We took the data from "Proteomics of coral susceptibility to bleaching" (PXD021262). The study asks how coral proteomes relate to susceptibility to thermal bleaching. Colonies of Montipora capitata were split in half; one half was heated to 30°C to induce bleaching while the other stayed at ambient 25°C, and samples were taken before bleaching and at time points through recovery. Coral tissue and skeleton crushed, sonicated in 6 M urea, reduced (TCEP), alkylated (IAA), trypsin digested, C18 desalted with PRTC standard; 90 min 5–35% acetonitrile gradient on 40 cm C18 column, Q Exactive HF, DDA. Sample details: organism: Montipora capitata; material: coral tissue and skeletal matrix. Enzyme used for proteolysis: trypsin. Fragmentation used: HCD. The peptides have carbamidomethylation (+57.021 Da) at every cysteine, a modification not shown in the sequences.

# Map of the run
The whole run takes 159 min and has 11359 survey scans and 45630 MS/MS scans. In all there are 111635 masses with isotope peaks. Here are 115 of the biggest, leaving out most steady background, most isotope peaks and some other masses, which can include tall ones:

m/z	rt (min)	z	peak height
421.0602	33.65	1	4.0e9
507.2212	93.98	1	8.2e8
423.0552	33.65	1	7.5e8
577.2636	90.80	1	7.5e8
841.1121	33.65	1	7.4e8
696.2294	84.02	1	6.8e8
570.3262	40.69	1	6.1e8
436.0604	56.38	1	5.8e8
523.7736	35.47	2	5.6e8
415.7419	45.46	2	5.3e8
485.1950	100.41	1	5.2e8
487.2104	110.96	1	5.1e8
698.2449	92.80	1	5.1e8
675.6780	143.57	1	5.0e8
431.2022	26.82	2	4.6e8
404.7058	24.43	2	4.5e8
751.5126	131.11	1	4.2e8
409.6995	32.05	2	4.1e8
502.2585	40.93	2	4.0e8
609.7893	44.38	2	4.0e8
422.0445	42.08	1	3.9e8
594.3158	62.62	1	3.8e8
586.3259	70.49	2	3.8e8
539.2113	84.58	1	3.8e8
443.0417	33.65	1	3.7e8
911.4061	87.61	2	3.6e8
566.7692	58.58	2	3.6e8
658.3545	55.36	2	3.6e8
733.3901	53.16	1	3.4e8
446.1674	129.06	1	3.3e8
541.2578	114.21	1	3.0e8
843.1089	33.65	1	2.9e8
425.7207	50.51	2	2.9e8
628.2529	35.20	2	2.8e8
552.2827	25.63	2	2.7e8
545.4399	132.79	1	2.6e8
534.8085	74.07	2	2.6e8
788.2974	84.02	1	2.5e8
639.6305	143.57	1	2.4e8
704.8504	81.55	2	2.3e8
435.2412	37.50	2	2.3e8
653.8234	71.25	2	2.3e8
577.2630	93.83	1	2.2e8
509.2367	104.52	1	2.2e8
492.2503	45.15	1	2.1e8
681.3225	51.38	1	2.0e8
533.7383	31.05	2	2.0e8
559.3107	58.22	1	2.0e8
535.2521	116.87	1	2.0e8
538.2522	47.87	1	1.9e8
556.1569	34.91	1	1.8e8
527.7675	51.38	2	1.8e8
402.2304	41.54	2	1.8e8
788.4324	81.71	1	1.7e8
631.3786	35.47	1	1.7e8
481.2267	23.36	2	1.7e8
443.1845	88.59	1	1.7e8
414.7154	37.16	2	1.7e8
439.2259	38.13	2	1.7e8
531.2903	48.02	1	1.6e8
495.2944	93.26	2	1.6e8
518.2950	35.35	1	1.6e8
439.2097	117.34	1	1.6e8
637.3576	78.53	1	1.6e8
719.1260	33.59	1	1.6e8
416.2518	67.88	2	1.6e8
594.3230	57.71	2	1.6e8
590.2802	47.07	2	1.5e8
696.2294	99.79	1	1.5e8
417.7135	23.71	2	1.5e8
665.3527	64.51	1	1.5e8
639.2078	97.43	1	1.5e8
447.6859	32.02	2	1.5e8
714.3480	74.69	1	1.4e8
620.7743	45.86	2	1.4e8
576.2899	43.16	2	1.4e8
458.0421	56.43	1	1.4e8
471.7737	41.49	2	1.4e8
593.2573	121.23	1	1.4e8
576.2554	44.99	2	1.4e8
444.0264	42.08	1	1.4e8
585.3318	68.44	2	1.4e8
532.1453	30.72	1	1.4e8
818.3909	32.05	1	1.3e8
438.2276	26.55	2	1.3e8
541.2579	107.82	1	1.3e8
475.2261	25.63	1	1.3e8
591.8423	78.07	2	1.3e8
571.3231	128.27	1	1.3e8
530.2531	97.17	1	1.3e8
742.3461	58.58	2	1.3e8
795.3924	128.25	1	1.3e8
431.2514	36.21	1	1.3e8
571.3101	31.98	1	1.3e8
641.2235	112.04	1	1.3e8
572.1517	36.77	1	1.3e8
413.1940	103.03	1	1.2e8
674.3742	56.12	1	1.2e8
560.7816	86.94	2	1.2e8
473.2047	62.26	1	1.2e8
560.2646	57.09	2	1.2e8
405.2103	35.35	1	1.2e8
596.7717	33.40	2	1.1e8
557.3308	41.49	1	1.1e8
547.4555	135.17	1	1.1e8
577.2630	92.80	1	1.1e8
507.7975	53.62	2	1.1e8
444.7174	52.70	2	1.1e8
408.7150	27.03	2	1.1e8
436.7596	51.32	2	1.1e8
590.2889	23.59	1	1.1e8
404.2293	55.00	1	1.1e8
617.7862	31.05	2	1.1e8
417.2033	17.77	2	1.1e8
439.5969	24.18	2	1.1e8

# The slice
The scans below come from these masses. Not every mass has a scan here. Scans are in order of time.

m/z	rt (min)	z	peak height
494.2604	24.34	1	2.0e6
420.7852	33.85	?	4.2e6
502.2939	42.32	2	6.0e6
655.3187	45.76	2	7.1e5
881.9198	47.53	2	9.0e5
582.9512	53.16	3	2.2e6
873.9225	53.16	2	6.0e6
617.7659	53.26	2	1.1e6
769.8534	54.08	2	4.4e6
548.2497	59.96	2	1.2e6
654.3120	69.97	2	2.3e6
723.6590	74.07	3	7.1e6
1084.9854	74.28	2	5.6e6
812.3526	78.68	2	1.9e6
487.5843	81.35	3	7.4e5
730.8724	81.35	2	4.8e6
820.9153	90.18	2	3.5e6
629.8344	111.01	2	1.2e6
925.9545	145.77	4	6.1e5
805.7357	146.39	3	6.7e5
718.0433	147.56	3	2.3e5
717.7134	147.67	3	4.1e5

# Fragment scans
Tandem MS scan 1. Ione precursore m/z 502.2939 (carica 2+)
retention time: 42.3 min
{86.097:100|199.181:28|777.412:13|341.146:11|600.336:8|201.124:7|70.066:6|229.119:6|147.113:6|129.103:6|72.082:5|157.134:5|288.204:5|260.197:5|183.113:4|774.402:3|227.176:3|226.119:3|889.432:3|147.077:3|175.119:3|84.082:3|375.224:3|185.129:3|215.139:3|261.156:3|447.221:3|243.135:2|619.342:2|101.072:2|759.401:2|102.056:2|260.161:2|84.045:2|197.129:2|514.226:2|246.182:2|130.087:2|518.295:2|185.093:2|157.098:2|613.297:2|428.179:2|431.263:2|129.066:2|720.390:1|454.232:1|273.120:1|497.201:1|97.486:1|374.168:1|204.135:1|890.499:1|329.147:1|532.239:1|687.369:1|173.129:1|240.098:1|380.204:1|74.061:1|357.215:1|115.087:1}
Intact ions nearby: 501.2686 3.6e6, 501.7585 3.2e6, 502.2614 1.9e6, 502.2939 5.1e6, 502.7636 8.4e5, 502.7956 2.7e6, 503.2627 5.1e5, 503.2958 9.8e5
Leading candidate: LIGTTSGQVK - 99%
Annotation:
- 72.082: imm. V
- 74.061: imm. T
- 84.045: imm. Q-NH3
- 84.082: imm. K-NH3
- 86.097: imm. L/I
- 101.072: imm. Q
- 129.103: y1-H2O
- 130.087: y1-NH3
- 147.113: y1
- 199.181: a2
- 227.176: b2
- 246.182: y2
- 273.120: SGQ internal
- 357.215: y3-NH3
- 374.168: TSGQ internal
- 380.204: y8-H2O++
- 431.263: y4
- 518.295: y5
- 619.342: y6
- 720.390: y7
- 759.401: y8-H2O
- 777.412: y8
- 890.499: y9

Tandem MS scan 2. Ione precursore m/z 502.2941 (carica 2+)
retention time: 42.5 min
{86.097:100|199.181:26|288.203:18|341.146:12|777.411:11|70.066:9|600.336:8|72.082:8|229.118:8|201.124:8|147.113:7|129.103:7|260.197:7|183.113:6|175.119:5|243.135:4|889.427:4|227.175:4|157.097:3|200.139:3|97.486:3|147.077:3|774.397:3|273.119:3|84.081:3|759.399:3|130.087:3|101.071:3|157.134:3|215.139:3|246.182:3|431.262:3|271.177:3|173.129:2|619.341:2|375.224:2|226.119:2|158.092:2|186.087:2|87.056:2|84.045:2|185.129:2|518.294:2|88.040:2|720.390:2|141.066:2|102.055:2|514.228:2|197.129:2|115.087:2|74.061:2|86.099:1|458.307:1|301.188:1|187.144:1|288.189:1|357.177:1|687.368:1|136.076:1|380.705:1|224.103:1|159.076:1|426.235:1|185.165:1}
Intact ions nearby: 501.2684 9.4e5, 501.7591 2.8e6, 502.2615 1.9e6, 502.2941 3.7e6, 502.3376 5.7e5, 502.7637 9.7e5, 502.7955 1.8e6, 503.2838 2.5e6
Same precursor as scan 1 and at about the same time. The peaks in common include scan 1's b2, y1, y2, y4, y5, y6, y7 and y8.
Leading candidate: LIGTTSGQVK - 99%
Annotation:
- 72.082: imm. V
- 74.061: imm. T
- 84.045: imm. Q-NH3
- 84.081: imm. K-NH3
- 86.097: imm. L/I
- 101.071: imm. Q
- 129.103: y1-H2O
- 130.087: y1-NH3
- 141.066: GT-H2O internal
- 147.113: y1
- 158.092: GQ-CO internal
- 159.076: GT internal
- 186.087: GQ internal
- 199.181: a2
- 227.175: b2
- 246.182: y2
- 273.119: SGQ internal
- 431.262: y4
- 518.294: y5
- 619.341: y6
- 720.390: y7
- 759.399: y8-H2O
- 777.411: y8

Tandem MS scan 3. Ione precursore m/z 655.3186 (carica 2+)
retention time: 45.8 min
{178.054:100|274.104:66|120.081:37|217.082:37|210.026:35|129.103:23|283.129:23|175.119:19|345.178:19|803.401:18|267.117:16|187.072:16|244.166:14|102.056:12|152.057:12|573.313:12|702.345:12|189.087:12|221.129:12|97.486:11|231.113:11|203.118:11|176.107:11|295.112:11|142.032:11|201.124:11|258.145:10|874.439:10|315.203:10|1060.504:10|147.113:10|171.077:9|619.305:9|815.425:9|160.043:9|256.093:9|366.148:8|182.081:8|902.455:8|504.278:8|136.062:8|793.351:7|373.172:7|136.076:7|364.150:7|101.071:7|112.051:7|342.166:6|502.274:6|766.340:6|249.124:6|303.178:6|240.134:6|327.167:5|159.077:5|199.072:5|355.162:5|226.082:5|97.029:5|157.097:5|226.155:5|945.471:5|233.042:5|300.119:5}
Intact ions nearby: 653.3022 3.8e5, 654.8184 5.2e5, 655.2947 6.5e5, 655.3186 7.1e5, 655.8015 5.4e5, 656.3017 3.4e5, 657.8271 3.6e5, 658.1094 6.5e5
Leading candidate: M[Oxidation]FAEAQGSGVAPK at M+1 - 50%
Annotation:
- 101.071: imm. Q
- 102.056: imm. E
- 120.081: imm. F
- 129.103: y1-H2O
- 147.113: y1
- 226.155: y2-H2O
- 231.113: b2-CH4SO
- 244.166: y2
- 267.117: a2
- 295.112: b2
- 315.203: y3
- 366.148: b3

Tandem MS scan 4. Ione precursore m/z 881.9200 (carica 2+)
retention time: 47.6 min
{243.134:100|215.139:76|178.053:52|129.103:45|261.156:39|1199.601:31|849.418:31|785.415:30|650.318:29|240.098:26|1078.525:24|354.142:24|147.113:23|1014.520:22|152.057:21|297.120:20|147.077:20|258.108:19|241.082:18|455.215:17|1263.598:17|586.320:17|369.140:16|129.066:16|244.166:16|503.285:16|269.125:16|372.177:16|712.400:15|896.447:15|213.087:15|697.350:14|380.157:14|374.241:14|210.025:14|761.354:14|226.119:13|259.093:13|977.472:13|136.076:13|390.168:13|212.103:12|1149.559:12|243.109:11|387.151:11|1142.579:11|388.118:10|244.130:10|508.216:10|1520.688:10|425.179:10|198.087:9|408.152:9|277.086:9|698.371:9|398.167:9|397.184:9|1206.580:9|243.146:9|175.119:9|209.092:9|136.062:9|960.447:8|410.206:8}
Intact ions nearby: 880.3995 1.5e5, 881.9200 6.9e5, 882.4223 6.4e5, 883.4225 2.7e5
Leading candidate: LEEQGGATQAQM[Oxidation]ELNK - 99%
Annotation:
- 129.103: y1-H2O
- 147.113: y1
- 215.139: a2
- 243.109: QGG internal
- 243.134: b2
- 243.146: y2-H2O
- 244.130: y2-NH3
- 261.156: y2
- 369.140: EEQ-H2O internal
- 372.177: b3
- 374.241: y3
- 387.151: EEQ internal
- 390.168: M[Oxidation]EL internal
- 503.285: y4
- 586.320: y5-CH4SO
- 650.318: y5
- 761.354: y6-NH3
- 785.415: y7-CH4SO
- 849.418: y7
- 960.447: y8-NH3
- 977.472: y8
- 1014.520: y9-CH4SO
- 1078.525: y9
- 1142.579: y11-CH4SO
- 1149.559: y10
- 1199.601: y12-CH4SO
- 1206.580: y11
- 1263.598: y12

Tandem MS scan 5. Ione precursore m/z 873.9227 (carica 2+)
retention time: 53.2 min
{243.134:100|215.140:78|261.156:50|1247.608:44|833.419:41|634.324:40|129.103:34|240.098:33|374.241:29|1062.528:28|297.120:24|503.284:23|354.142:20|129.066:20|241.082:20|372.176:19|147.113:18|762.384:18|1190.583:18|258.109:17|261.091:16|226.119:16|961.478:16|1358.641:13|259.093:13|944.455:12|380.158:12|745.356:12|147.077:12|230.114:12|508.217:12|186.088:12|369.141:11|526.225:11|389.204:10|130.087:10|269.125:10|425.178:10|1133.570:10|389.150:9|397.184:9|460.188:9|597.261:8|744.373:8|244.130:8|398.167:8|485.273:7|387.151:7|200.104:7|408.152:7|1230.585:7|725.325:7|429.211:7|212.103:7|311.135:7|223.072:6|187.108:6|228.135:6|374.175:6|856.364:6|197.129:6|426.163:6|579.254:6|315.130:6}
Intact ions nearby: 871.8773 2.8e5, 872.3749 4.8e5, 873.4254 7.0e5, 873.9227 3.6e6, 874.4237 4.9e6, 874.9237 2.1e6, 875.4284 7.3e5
Compared with scan 4, this peptide measures about 15.99 Da lighter. Recurring here: scan 4's b2, b3, y1, y2, y3 and y4. Shifted by that mass: that scan's y5 to 634.324, y7 to 833.419, y8 to 961.478, y9 to 1062.528, y10 to 1133.570.
Leading candidate: LEEQGGATQAQMELNK - 99%
Annotation:
- 129.066: GA internal
- 129.103: y1-H2O
- 130.087: y1-NH3
- 147.113: y1
- 186.088: QG internal
- 200.104: QA internal
- 212.103: TQ-H2O internal
- 215.140: a2
- 228.135: LN internal
- 230.114: TQ internal
- 240.098: EQ-H2O internal
- 241.082: EE-H2O internal
- 243.134: b2
- 244.130: y2-NH3
- 258.109: EQ internal
- 259.093: EE internal
- 261.091: ME internal
- 261.156: y2
- 297.120: EQG-H2O internal
- 315.130: EQG internal
- 369.141: EEQ-H2O internal
- 372.176: b3
- 374.175: MEL internal
- 374.241: y3
- 387.151: EEQ internal
- 389.150: QME internal
- 429.211: TQAQ internal
- 460.188: AQME internal
- 485.273: y4-H2O
- 503.284: y4
- 634.324: y5
- 744.373: y6-H2O
- 745.356: y6-NH3
- 762.384: y6
- 833.419: y7
- 944.455: y8-NH3
- 961.478: y8
- 1062.528: y9
- 1133.570: y10
- 1190.583: y11
- 1230.585: y12-NH3
- 1247.608: y12
- 1358.641: y13-NH3

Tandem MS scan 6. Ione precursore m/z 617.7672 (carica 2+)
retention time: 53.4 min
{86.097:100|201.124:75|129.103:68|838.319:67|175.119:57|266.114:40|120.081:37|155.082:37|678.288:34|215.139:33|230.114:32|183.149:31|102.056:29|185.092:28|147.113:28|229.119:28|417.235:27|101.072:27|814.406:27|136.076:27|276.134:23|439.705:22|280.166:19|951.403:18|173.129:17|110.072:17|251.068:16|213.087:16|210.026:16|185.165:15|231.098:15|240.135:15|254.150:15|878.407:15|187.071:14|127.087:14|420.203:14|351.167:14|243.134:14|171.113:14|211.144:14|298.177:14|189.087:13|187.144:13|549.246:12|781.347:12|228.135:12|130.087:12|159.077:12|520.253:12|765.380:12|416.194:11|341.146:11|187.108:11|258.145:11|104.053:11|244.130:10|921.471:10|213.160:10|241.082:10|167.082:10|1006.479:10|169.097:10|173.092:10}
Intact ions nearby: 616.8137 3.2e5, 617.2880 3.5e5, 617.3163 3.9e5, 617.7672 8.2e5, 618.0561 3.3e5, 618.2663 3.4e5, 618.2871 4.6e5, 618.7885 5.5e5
Leading candidate: EGPLCEENMR - 99%
Annotation:
- 86.097: imm. L/I
- 102.056: a1
- 104.053: imm. M
- 159.077: a2
- 175.119: y1
- 187.071: b2
- 266.114: b3-H2O
- 420.203: y3
- 549.246: y4
- 678.288: y5
- 838.319: y6
- 951.403: y7

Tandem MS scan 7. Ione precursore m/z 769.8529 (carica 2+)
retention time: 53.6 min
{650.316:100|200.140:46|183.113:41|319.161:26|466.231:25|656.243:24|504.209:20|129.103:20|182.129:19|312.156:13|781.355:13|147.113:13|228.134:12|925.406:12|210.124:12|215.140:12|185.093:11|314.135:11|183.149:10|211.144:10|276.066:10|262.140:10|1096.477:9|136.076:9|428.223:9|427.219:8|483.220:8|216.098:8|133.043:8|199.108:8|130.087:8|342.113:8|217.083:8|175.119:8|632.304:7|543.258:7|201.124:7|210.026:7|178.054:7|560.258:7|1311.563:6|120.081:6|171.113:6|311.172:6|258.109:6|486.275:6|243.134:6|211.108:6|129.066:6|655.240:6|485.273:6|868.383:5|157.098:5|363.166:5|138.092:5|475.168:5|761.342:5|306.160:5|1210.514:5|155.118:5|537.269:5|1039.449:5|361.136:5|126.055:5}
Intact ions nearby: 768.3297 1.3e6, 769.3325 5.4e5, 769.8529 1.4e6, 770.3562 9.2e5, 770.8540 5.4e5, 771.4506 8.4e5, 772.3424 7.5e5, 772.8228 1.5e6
Leading candidate: QVTNGNGSMP[Oxidation]AFGDK - 90% / QVTNGNGSM[Oxidation]PAFGDK - 5%
Annotation for the first candidate:
- 120.081: imm. F
- 129.103: y1-H2O
- 130.087: y1-NH3
- 147.113: y1
- 157.098: P[Oxidation]A-CO internal
- 183.113: VT-H2O internal
- 185.093: P[Oxidation]A internal
- 200.140: a2
- 201.124: VT internal
- 210.124: b2-H2O
- 211.108: b2-NH3
- 216.098: TN internal
- 228.134: b2
- 262.140: y2
- 311.172: b3-H2O
- 312.156: b3-NH3
- 319.161: y3
- 466.231: y4
- 483.220: b5-NH3
- 504.209: P[Oxidation]AFGD internal
- 537.269: y5
- 632.304: y6-H2O
- 650.316: y6
- 761.342: parent-NH3++
- 781.355: y7
- 868.383: y8
- 925.406: y9
- 1039.449: y10
- 1096.477: y11
- 1210.514: y12
- 1311.563: y13

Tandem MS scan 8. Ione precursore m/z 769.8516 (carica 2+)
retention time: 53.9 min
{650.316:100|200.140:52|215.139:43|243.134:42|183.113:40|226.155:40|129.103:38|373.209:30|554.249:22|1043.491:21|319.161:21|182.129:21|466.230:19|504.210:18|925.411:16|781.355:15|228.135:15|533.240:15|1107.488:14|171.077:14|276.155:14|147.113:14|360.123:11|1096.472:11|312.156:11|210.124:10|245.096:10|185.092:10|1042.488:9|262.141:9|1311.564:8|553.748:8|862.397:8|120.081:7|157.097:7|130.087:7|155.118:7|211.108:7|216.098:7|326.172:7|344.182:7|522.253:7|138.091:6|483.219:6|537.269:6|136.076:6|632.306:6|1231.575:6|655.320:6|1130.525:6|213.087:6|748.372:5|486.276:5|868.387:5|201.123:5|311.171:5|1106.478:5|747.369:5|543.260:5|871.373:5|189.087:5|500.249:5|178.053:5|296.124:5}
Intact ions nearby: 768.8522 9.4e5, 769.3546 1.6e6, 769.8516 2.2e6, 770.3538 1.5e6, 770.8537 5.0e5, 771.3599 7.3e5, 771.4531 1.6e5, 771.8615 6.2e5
Same precursor as scan 7 and at about the same time. Recurring here: that scan's y4, y5, y6, y7, y8, y9, y11 and y13.
Leading candidate: QVTNGNGSMP[Oxidation]AFGDK - 98%
Annotation:
- 120.081: imm. F
- 129.103: y1-H2O
- 130.087: y1-NH3
- 147.113: y1
- 200.140: a2
- 210.124: b2-H2O
- 211.108: b2-NH3
- 228.135: b2
- 262.141: y2
- 311.171: b3-H2O
- 312.156: b3-NH3
- 319.161: y3
- 466.230: y4
- 483.219: b5-NH3
- 500.249: b5
- 504.210: P[Oxidation]AFGD internal
- 537.269: y5
- 632.306: y6-H2O
- 650.316: y6
- 781.355: y7
- 868.387: y8
- 871.373: b9-H2O
- 925.411: y9
- 1096.472: y11
- 1311.564: y13

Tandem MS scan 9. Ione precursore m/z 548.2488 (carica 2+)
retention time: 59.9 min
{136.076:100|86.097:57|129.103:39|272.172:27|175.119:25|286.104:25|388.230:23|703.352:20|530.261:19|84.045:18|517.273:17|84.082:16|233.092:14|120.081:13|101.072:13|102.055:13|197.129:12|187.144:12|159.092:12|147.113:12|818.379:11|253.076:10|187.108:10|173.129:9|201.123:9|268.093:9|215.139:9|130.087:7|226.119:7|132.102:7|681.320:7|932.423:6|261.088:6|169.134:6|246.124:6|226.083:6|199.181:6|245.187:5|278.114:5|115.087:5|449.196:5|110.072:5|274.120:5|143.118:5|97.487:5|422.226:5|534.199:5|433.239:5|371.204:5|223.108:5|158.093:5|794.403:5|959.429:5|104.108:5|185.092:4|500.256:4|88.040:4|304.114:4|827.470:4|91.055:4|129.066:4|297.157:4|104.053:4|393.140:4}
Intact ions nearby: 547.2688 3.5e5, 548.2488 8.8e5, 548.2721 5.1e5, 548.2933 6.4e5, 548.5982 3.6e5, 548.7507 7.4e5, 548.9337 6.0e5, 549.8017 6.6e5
Leading candidate: YNDWEGGVR - 99%
Annotation:
- 84.045: imm. E-H2O
- 88.040: imm. D
- 102.055: imm. E
- 136.076: imm. Y
- 158.093: y1-NH3
- 159.092: imm. W
- 175.119: y1
- 261.088: b2-NH3
- 278.114: b2
- 371.204: y4-NH3
- 388.230: y4
- 393.140: b3
- 517.273: y5
- 703.352: y6
- 818.379: y7
- 932.423: y8

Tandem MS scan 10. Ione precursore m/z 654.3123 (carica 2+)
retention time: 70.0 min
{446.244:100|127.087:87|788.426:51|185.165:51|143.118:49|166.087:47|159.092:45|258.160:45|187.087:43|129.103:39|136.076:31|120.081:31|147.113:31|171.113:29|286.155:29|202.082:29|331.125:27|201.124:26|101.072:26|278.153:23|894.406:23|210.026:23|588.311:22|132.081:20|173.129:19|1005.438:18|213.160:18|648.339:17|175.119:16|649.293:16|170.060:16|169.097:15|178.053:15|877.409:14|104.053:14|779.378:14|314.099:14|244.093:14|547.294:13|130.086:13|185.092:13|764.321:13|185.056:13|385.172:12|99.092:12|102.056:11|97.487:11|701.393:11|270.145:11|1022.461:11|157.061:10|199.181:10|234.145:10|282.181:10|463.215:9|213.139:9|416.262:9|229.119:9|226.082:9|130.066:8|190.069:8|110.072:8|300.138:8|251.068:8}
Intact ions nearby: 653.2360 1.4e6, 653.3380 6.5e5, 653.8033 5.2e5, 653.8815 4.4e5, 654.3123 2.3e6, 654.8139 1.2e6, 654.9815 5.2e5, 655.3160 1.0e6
Leading candidate: VWQDMTTPAMK - 99%
Annotation:
- 101.072: imm. Q
- 104.053: imm. M
- 129.103: y1-H2O
- 130.086: y1-NH3
- 147.113: y1
- 159.092: imm. W
- 258.160: a2
- 270.145: TPA internal
- 278.153: y2
- 286.155: b2
- 300.138: PAM internal
- 446.244: y4
- 547.294: y5
- 648.339: y6
- 779.378: y7
- 894.406: y8
- 1005.438: y9-NH3
- 1022.461: y9

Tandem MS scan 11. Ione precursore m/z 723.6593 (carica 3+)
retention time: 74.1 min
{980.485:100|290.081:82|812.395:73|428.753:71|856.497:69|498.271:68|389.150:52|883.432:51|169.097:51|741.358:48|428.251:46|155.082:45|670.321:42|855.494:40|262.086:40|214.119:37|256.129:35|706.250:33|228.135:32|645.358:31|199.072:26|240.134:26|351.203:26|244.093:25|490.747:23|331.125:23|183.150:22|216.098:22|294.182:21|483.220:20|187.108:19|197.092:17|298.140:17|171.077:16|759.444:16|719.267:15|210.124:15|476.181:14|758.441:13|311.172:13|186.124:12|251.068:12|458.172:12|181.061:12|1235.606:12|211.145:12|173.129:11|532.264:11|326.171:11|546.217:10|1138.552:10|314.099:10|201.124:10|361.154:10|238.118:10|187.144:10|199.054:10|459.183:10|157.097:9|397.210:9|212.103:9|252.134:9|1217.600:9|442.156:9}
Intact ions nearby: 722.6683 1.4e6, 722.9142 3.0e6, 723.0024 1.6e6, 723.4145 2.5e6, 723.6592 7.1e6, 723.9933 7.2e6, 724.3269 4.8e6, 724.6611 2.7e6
Leading candidate: CEVSQDQSPGTPAAAGDFGFK - 99%
Annotation:
- 155.082: PG internal
- 169.097: PA internal
- 187.108: VS internal
- 214.119: AAA internal
- 216.098: SQ internal
- 238.118: PGT-H2O internal
- 240.134: PAA internal
- 244.093: QD internal
- 256.129: PGT internal
- 262.086: a2
- 290.081: b2
- 294.182: y2
- 311.172: PAAA internal
- 331.125: SQD internal
- 351.203: y3
- 361.154: a3
- 389.150: b3
- 458.172: b4-H2O
- 459.183: SQDQ internal
- 476.181: b4
- 483.220: PAAAGD internal
- 490.747: y10++
- 498.271: y4
- 532.264: y11-H2O++
- 670.321: y6
- 719.267: b6
- 741.358: y7
- 812.395: y8
- 883.432: y9
- 980.485: y10
- 1138.552: y12
- 1217.600: y13-H2O
- 1235.606: y13

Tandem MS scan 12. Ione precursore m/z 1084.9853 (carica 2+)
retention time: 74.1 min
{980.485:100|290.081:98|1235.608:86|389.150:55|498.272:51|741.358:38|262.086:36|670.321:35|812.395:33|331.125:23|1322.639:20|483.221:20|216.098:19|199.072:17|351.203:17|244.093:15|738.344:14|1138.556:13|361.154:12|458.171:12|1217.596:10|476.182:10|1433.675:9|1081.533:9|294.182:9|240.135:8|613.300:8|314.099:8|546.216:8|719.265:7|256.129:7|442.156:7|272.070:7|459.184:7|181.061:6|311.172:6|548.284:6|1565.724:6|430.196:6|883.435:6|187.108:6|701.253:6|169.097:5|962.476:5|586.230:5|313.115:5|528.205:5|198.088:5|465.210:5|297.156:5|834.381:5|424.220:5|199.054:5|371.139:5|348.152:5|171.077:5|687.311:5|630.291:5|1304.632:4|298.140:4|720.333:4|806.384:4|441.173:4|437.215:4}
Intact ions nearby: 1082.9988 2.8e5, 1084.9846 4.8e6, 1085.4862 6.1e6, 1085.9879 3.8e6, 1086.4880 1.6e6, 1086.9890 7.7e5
The same neutral mass as scan 11, at another charge and at about the same time. The peaks in common include scan 11's y4, y6, y7, y8, y9, y10, y12 and y13.
Leading candidate: CEVSQDQSPGTPAAAGDFGFK - 99%
Annotation:
- 169.097: PA internal
- 187.108: VS internal
- 198.088: SQ-H2O internal
- 216.098: SQ internal
- 240.135: PAA internal
- 244.093: QD internal
- 256.129: PGT internal
- 262.086: a2
- 272.070: b2-H2O
- 290.081: b2
- 294.182: y2
- 311.172: PAAA internal
- 313.115: SQD-H2O internal
- 331.125: SQD internal
- 351.203: y3
- 361.154: a3
- 371.139: b3-H2O
- 389.150: b3
- 424.220: PGTPA internal
- 430.196: VSQD internal
- 458.171: b4-H2O
- 459.184: SQDQ internal
- 476.182: b4
- 483.221: PAAAGD internal
- 498.272: y4
- 586.230: b5-H2O
- 613.300: y5
- 670.321: y6
- 701.253: b6-H2O
- 719.265: b6
- 741.358: y7
- 812.395: y8
- 883.435: y9
- 962.476: y10-H2O
- 980.485: y10
- 1081.533: y11
- 1138.556: y12
- 1217.596: y13-H2O
- 1235.608: y13
- 1304.632: y14-H2O
- 1322.639: y14
- 1433.675: y15-NH3
- 1565.724: y16

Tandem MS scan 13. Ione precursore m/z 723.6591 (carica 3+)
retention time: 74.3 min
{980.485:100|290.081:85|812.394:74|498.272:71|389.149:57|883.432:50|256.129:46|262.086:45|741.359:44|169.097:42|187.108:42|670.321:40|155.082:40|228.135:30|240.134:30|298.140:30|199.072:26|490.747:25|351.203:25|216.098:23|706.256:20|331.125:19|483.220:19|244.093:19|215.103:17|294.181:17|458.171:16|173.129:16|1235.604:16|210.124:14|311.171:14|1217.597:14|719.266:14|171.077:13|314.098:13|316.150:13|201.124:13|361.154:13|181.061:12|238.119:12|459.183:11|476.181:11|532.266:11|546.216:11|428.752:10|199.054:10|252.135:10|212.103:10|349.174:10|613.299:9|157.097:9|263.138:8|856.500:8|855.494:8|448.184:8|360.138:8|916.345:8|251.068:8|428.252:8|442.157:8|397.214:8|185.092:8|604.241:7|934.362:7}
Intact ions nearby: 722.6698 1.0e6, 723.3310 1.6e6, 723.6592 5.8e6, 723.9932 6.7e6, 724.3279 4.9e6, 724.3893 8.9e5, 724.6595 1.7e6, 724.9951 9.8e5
The same neutral mass as scan 12, at another charge and at about the same time. Shared peaks include that scan's y4, y5, y6, y7, y8, y9, y10 and y13.
Leading candidate: CEVSQDQSPGTPAAAGDFGFK - 99%
Annotation:
- 155.082: PG internal
- 157.097: SP-CO internal
- 169.097: PA internal
- 185.092: SP internal
- 187.108: VS internal
- 216.098: SQ internal
- 238.119: PGT-H2O internal
- 240.134: PAA internal
- 244.093: QD internal
- 256.129: PGT internal
- 262.086: a2
- 290.081: b2
- 294.181: y2
- 298.140: EVS-H2O internal
- 311.171: PAAA internal
- 316.150: EVS internal
- 331.125: SQD internal
- 351.203: y3
- 361.154: a3
- 389.149: b3
- 448.184: a4
- 458.171: b4-H2O
- 459.183: SQDQ internal
- 476.181: b4
- 483.220: PAAAGD internal
- 490.747: y10++
- 498.272: y4
- 532.266: y11-H2O++
- 604.241: b5
- 613.299: y5
- 670.321: y6
- 719.266: b6
- 741.359: y7
- 812.394: y8
- 883.432: y9
- 916.345: b8-H2O
- 934.362: b8
- 980.485: y10
- 1217.597: y13-H2O
- 1235.604: y13

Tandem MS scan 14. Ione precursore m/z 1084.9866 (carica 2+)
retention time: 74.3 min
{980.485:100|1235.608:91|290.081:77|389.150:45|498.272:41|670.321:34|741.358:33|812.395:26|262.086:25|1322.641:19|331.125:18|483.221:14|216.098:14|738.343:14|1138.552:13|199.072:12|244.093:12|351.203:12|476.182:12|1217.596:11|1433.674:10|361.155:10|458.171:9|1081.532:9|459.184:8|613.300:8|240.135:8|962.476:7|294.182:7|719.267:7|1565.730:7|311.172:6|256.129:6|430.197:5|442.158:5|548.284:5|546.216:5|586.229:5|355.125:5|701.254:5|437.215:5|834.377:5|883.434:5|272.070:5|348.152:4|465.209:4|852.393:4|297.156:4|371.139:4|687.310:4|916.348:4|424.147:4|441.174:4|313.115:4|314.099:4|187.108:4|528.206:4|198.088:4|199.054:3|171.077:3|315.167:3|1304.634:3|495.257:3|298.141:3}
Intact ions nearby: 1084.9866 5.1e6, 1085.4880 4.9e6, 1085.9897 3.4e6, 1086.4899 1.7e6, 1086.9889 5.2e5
Same neutral mass as scan 11, in a different charge state and at about the same time. Shared peaks include scan 11's y4, y6, y7, y8, y9, y10, y12 and y13.
Leading candidate: CEVSQDQSPGTPAAAGDFGFK - 99%
Annotation:
- 187.108: VS internal
- 198.088: SQ-H2O internal
- 216.098: SQ internal
- 240.135: PAA internal
- 244.093: QD internal
- 256.129: PGT internal
- 262.086: a2
- 272.070: b2-H2O
- 290.081: b2
- 294.182: y2
- 297.156: VSQ-H2O internal
- 311.172: PAAA internal
- 313.115: SQD-H2O internal
- 315.167: VSQ internal
- 331.125: SQD internal
- 351.203: y3
- 361.155: a3
- 371.139: b3-H2O
- 389.150: b3
- 430.197: VSQD internal
- 458.171: b4-H2O
- 459.184: SQDQ internal
- 476.182: b4
- 483.221: PAAAGD internal
- 495.257: PGTPAA internal
- 498.272: y4
- 586.229: b5-H2O
- 613.300: y5
- 670.321: y6
- 701.254: b6-H2O
- 719.267: b6
- 741.358: y7
- 812.395: y8
- 883.434: y9
- 916.348: b8-H2O
- 962.476: y10-H2O
- 980.485: y10
- 1081.532: y11
- 1138.552: y12
- 1217.596: y13-H2O
- 1235.608: y13
- 1304.634: y14-H2O
- 1322.641: y14
- 1433.674: y15-NH3
- 1565.730: y16

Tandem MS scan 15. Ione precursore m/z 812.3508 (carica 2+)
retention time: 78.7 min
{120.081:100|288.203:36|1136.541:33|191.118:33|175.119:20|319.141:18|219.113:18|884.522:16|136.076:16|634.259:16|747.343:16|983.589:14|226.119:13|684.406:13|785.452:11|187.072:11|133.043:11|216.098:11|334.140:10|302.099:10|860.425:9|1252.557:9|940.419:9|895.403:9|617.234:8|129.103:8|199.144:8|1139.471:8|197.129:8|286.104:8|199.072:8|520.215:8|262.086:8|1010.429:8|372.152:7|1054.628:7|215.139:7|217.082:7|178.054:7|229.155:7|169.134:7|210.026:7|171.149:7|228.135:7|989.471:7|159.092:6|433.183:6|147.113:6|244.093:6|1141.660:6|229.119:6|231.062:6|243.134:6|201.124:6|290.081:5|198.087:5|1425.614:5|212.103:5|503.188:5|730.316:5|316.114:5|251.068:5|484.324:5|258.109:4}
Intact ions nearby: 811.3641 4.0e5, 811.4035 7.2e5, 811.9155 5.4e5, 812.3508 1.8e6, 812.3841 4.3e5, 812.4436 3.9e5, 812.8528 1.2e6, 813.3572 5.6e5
Leading candidate: FADDGEELLNSNHY - 99%
Annotation:
- 120.081: imm. F
- 136.076: imm. Y
- 191.118: a2
- 219.113: b2
- 302.099: ADD internal
- 316.114: GEE internal
- 319.141: y2
- 334.140: b3
- 433.183: y3
- 503.188: y4-NH3
- 520.215: y4
- 617.234: y5-NH3
- 634.259: y5
- 730.316: y6-NH3
- 747.343: y6
- 860.425: y7
- 989.471: y8

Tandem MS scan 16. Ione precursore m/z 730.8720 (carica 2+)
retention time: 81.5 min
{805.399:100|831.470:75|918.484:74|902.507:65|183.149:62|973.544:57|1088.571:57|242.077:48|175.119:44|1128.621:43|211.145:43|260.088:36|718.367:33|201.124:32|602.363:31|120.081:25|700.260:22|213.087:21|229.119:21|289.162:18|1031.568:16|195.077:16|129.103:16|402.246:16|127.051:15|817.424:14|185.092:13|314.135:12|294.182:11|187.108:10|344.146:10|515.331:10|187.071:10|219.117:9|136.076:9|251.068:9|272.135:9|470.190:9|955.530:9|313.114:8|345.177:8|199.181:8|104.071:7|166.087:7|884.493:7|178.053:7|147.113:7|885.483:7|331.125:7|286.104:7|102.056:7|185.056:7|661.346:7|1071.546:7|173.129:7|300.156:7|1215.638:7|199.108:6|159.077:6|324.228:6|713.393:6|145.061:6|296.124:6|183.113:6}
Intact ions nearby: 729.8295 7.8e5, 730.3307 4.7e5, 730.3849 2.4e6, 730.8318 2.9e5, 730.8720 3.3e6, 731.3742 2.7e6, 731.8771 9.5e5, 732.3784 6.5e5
Leading candidate: GSDLDAATQSLLNR - 99%
Annotation:
- 127.051: b2-H2O
- 145.061: b2
- 159.077: DA-CO internal
- 173.129: SL-CO internal
- 175.119: y1
- 183.113: SL-H2O internal
- 187.071: DA internal
- 201.124: SL internal
- 229.119: DL internal
- 242.077: b3-H2O
- 260.088: b3
- 272.135: y2-NH3
- 289.162: y2
- 300.156: LDA internal
- 344.146: DLD internal
- 402.246: y3
- 470.190: b5-H2O
- 515.331: y4
- 602.363: y5
- 713.393: y6-NH3
- 831.470: y7
- 884.493: y8-H2O
- 885.483: y8-NH3
- 902.507: y8
- 955.530: y9-H2O
- 973.544: y9
- 1071.546: y10-NH3
- 1088.571: y10

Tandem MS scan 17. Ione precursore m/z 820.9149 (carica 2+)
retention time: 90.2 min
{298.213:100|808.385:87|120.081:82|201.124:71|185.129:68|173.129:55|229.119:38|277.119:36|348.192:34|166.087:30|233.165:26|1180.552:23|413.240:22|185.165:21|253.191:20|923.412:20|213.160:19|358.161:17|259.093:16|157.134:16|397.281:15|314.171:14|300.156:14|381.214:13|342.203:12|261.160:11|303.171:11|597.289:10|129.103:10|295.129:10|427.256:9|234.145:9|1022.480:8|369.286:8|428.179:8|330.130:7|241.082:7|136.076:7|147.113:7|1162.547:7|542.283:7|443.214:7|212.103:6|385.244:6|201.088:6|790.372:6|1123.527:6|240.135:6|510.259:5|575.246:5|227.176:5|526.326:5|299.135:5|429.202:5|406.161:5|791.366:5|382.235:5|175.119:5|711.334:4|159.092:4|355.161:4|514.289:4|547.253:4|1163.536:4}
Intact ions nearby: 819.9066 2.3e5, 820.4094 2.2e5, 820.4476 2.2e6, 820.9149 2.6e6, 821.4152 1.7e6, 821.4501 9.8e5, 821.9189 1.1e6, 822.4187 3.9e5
Leading candidate: not identified

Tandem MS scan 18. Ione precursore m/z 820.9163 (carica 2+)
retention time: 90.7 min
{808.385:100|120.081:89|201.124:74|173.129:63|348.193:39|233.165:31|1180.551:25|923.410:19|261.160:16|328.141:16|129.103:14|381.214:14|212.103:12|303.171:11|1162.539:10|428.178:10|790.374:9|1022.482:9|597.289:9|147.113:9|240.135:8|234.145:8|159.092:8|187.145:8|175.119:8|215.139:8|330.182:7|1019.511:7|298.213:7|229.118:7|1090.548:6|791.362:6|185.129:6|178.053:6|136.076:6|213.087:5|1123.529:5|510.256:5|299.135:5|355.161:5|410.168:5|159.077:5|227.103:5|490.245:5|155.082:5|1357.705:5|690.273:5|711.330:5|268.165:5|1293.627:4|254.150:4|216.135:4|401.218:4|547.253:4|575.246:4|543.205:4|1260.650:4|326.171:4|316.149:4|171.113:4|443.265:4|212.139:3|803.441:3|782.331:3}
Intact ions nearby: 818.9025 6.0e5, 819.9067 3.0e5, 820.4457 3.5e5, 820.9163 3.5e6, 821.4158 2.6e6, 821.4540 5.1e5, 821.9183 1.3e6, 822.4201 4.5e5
Leading candidate: no confident match

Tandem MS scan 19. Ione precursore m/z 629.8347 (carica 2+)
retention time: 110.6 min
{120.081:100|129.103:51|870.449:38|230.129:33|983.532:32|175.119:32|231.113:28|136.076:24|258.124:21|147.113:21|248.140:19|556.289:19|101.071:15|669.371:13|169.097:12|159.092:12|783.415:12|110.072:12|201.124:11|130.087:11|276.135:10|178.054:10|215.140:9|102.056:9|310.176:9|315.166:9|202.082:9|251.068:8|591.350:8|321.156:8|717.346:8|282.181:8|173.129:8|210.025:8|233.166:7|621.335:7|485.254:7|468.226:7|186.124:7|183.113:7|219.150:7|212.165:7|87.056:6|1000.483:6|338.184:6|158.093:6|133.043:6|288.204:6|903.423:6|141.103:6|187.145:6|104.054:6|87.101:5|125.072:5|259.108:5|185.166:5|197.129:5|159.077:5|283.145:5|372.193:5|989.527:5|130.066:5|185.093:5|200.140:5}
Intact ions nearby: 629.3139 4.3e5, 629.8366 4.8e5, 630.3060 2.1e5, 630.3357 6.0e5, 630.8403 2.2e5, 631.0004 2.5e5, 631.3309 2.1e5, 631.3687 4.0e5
Leading candidate: QFLSNLAFYR - 99%
Annotation:
- 87.056: imm. N
- 101.071: a1
- 120.081: imm. F
- 136.076: imm. Y
- 158.093: y1-NH3
- 173.129: LS-CO internal
- 175.119: y1
- 183.113: LS-H2O internal
- 201.124: LS internal
- 202.082: SN internal
- 248.140: a2
- 258.124: b2-H2O
- 259.108: b2-NH3
- 276.135: b2
- 315.166: LSN internal
- 321.156: y2-NH3
- 338.184: y2
- 372.193: b3-NH3
- 468.226: y3-NH3
- 485.254: y3
- 556.289: y4
- 669.371: y5
- 783.415: y6
- 870.449: y7
- 983.532: y8

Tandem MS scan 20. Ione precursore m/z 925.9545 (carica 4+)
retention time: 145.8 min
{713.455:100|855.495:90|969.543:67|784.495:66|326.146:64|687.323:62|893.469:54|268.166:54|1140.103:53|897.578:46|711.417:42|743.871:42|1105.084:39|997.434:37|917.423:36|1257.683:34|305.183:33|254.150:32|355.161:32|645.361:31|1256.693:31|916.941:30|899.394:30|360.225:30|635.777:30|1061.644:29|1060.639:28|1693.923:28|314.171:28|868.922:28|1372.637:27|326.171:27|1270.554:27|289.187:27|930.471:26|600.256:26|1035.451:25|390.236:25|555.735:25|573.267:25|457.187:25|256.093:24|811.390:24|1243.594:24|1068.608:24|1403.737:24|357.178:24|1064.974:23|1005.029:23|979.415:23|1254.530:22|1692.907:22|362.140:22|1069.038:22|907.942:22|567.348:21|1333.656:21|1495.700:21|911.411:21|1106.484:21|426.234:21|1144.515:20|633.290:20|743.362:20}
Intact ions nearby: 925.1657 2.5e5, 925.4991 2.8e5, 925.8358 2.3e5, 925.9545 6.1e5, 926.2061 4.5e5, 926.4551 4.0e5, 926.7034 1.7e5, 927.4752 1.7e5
Leading candidate: ATVM[Oxidation]DVYNSMAAVVDGTVPNNMFSTVNPLDAVAAAK at M+1 - 90%
Annotation:
- 254.150: b3-H2O
- 289.187: y3
- 314.171: VVD internal
- 326.146: PNN internal
- 326.171: PLD internal
- 357.178: DAVA internal
- 360.225: y4
- 362.140: VM[Oxidation]D internal
- 457.187: PNNM internal
- 633.290: b6
- 645.361: y7
- 855.495: y9
- 907.942: y35++++
- 930.471: y18++
- 969.543: y10
- 979.415: b9-H2O
- 997.434: b9
- 1068.608: y11
- 1256.693: y13
- 1270.554: b12
- 1403.737: y14

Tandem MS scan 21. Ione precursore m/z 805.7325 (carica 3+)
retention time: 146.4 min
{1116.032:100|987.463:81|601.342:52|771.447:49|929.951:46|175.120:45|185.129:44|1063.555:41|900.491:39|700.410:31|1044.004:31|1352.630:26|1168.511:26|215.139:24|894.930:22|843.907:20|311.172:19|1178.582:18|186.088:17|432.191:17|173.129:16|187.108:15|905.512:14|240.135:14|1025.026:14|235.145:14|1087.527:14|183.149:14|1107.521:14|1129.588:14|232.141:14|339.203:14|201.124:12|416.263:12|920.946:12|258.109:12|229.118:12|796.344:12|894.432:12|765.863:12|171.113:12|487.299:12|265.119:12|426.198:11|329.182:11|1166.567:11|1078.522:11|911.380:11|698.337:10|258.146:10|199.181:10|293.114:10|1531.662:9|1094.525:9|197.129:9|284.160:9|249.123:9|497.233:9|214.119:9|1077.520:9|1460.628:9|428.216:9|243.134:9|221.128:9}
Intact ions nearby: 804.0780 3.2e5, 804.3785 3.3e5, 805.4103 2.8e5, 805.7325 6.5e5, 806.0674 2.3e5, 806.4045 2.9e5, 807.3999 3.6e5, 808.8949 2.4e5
Leading candidate: no peptide assigned

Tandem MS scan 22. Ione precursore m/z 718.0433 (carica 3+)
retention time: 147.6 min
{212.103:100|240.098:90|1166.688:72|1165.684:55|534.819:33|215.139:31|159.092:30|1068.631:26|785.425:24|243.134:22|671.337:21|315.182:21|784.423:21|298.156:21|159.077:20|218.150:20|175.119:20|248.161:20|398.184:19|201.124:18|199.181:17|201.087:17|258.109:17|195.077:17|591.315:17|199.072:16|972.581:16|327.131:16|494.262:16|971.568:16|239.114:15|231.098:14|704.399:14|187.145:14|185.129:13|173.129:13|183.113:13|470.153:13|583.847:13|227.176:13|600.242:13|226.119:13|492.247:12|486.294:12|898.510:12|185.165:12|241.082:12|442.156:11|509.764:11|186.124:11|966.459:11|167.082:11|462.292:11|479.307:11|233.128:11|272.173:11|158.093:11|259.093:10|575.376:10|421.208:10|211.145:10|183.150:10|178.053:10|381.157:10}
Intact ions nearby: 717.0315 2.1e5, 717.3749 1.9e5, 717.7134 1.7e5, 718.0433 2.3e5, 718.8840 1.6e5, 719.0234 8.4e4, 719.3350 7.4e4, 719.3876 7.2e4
Leading candidate: EQSDPNWKPPPEAVITLTK at M+2 - 50% / EQSDPN[Deamidated]WKPPPEAVITLTK at M+1 - 40%
Annotation for the first candidate:
- 159.092: imm. W
- 240.098: b2-H2O
- 241.082: b2-NH3
- 248.161: y2
- 258.109: b2
- 327.131: b3-H2O
- 398.184: PNW internal
- 421.208: PPPE internal
- 442.156: b4-H2O
- 462.292: y4
- 486.294: y9++
- 492.247: PPPEA internal
- 494.262: PPEAV internal
- 534.819: y10++
- 575.376: y5
- 591.315: PPPEAV internal
- 1068.631: y10
- 1165.684: y11
- 1166.688: y11 isotope

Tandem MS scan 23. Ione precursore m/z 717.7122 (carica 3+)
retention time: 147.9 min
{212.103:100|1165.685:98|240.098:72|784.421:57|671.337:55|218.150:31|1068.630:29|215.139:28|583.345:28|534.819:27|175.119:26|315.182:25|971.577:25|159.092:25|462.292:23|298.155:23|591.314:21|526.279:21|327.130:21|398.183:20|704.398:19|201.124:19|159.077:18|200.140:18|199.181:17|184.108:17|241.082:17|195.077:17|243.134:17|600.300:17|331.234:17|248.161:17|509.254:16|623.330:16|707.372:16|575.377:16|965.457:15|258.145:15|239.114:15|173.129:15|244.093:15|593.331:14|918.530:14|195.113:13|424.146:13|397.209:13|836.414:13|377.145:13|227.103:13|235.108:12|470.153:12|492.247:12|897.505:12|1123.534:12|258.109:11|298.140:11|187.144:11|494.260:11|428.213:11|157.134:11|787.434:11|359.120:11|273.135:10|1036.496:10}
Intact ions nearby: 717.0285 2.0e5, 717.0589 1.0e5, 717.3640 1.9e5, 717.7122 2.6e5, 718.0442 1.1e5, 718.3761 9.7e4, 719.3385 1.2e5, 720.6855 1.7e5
Leading candidate: EQSDPNWKPPPEAVITLTK at M+1 - 90%
Annotation:
- 159.092: imm. W
- 240.098: b2-H2O
- 241.082: b2-NH3
- 248.161: y2
- 258.109: b2
- 298.140: PEA internal
- 327.130: b3-H2O
- 397.209: PEAV internal
- 398.183: PNW internal
- 462.292: y4
- 492.247: PPPEA internal
- 494.260: PPEAV internal
- 526.279: PNWK internal
- 534.819: y10++
- 575.377: y5
- 583.345: y11++
- 591.314: PPPEAV internal
- 623.330: PNWKP internal
- 971.577: y9
- 1068.630: y10
- 1165.685: y11

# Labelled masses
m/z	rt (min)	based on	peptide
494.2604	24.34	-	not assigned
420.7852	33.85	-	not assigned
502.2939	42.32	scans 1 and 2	LIGTTSGQVK
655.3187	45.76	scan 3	M[Oxidation]FAEAQGSGVAPK at M+1 (only a guess)
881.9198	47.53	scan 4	LEEQGGATQAQM[Oxidation]ELNK
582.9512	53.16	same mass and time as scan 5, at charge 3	LEEQGGATQAQMELNK
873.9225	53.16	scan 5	LEEQGGATQAQMELNK
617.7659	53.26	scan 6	EGPLCEENMR
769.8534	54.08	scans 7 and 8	QVTNGNGSMP[Oxidation]AFGDK
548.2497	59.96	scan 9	YNDWEGGVR
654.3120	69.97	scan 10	VWQDMTTPAMK
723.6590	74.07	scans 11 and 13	CEVSQDQSPGTPAAAGDFGFK
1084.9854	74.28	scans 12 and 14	CEVSQDQSPGTPAAAGDFGFK
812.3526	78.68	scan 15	FADDGEELLNSNHY
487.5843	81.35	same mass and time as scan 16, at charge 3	GSDLDAATQSLLNR
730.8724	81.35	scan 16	GSDLDAATQSLLNR
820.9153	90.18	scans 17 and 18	not assigned
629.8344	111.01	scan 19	QFLSNLAFYR
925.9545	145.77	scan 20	ATVM[Oxidation]DVYNSMAAVVDGTVPNNMFSTVNPLDAVAAAK at M+1
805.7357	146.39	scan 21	not assigned
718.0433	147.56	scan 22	EQSDPNWKPPPEAVITLTK at M+2 (uncertain)
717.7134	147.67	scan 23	EQSDPNWKPPPEAVITLTK at M+1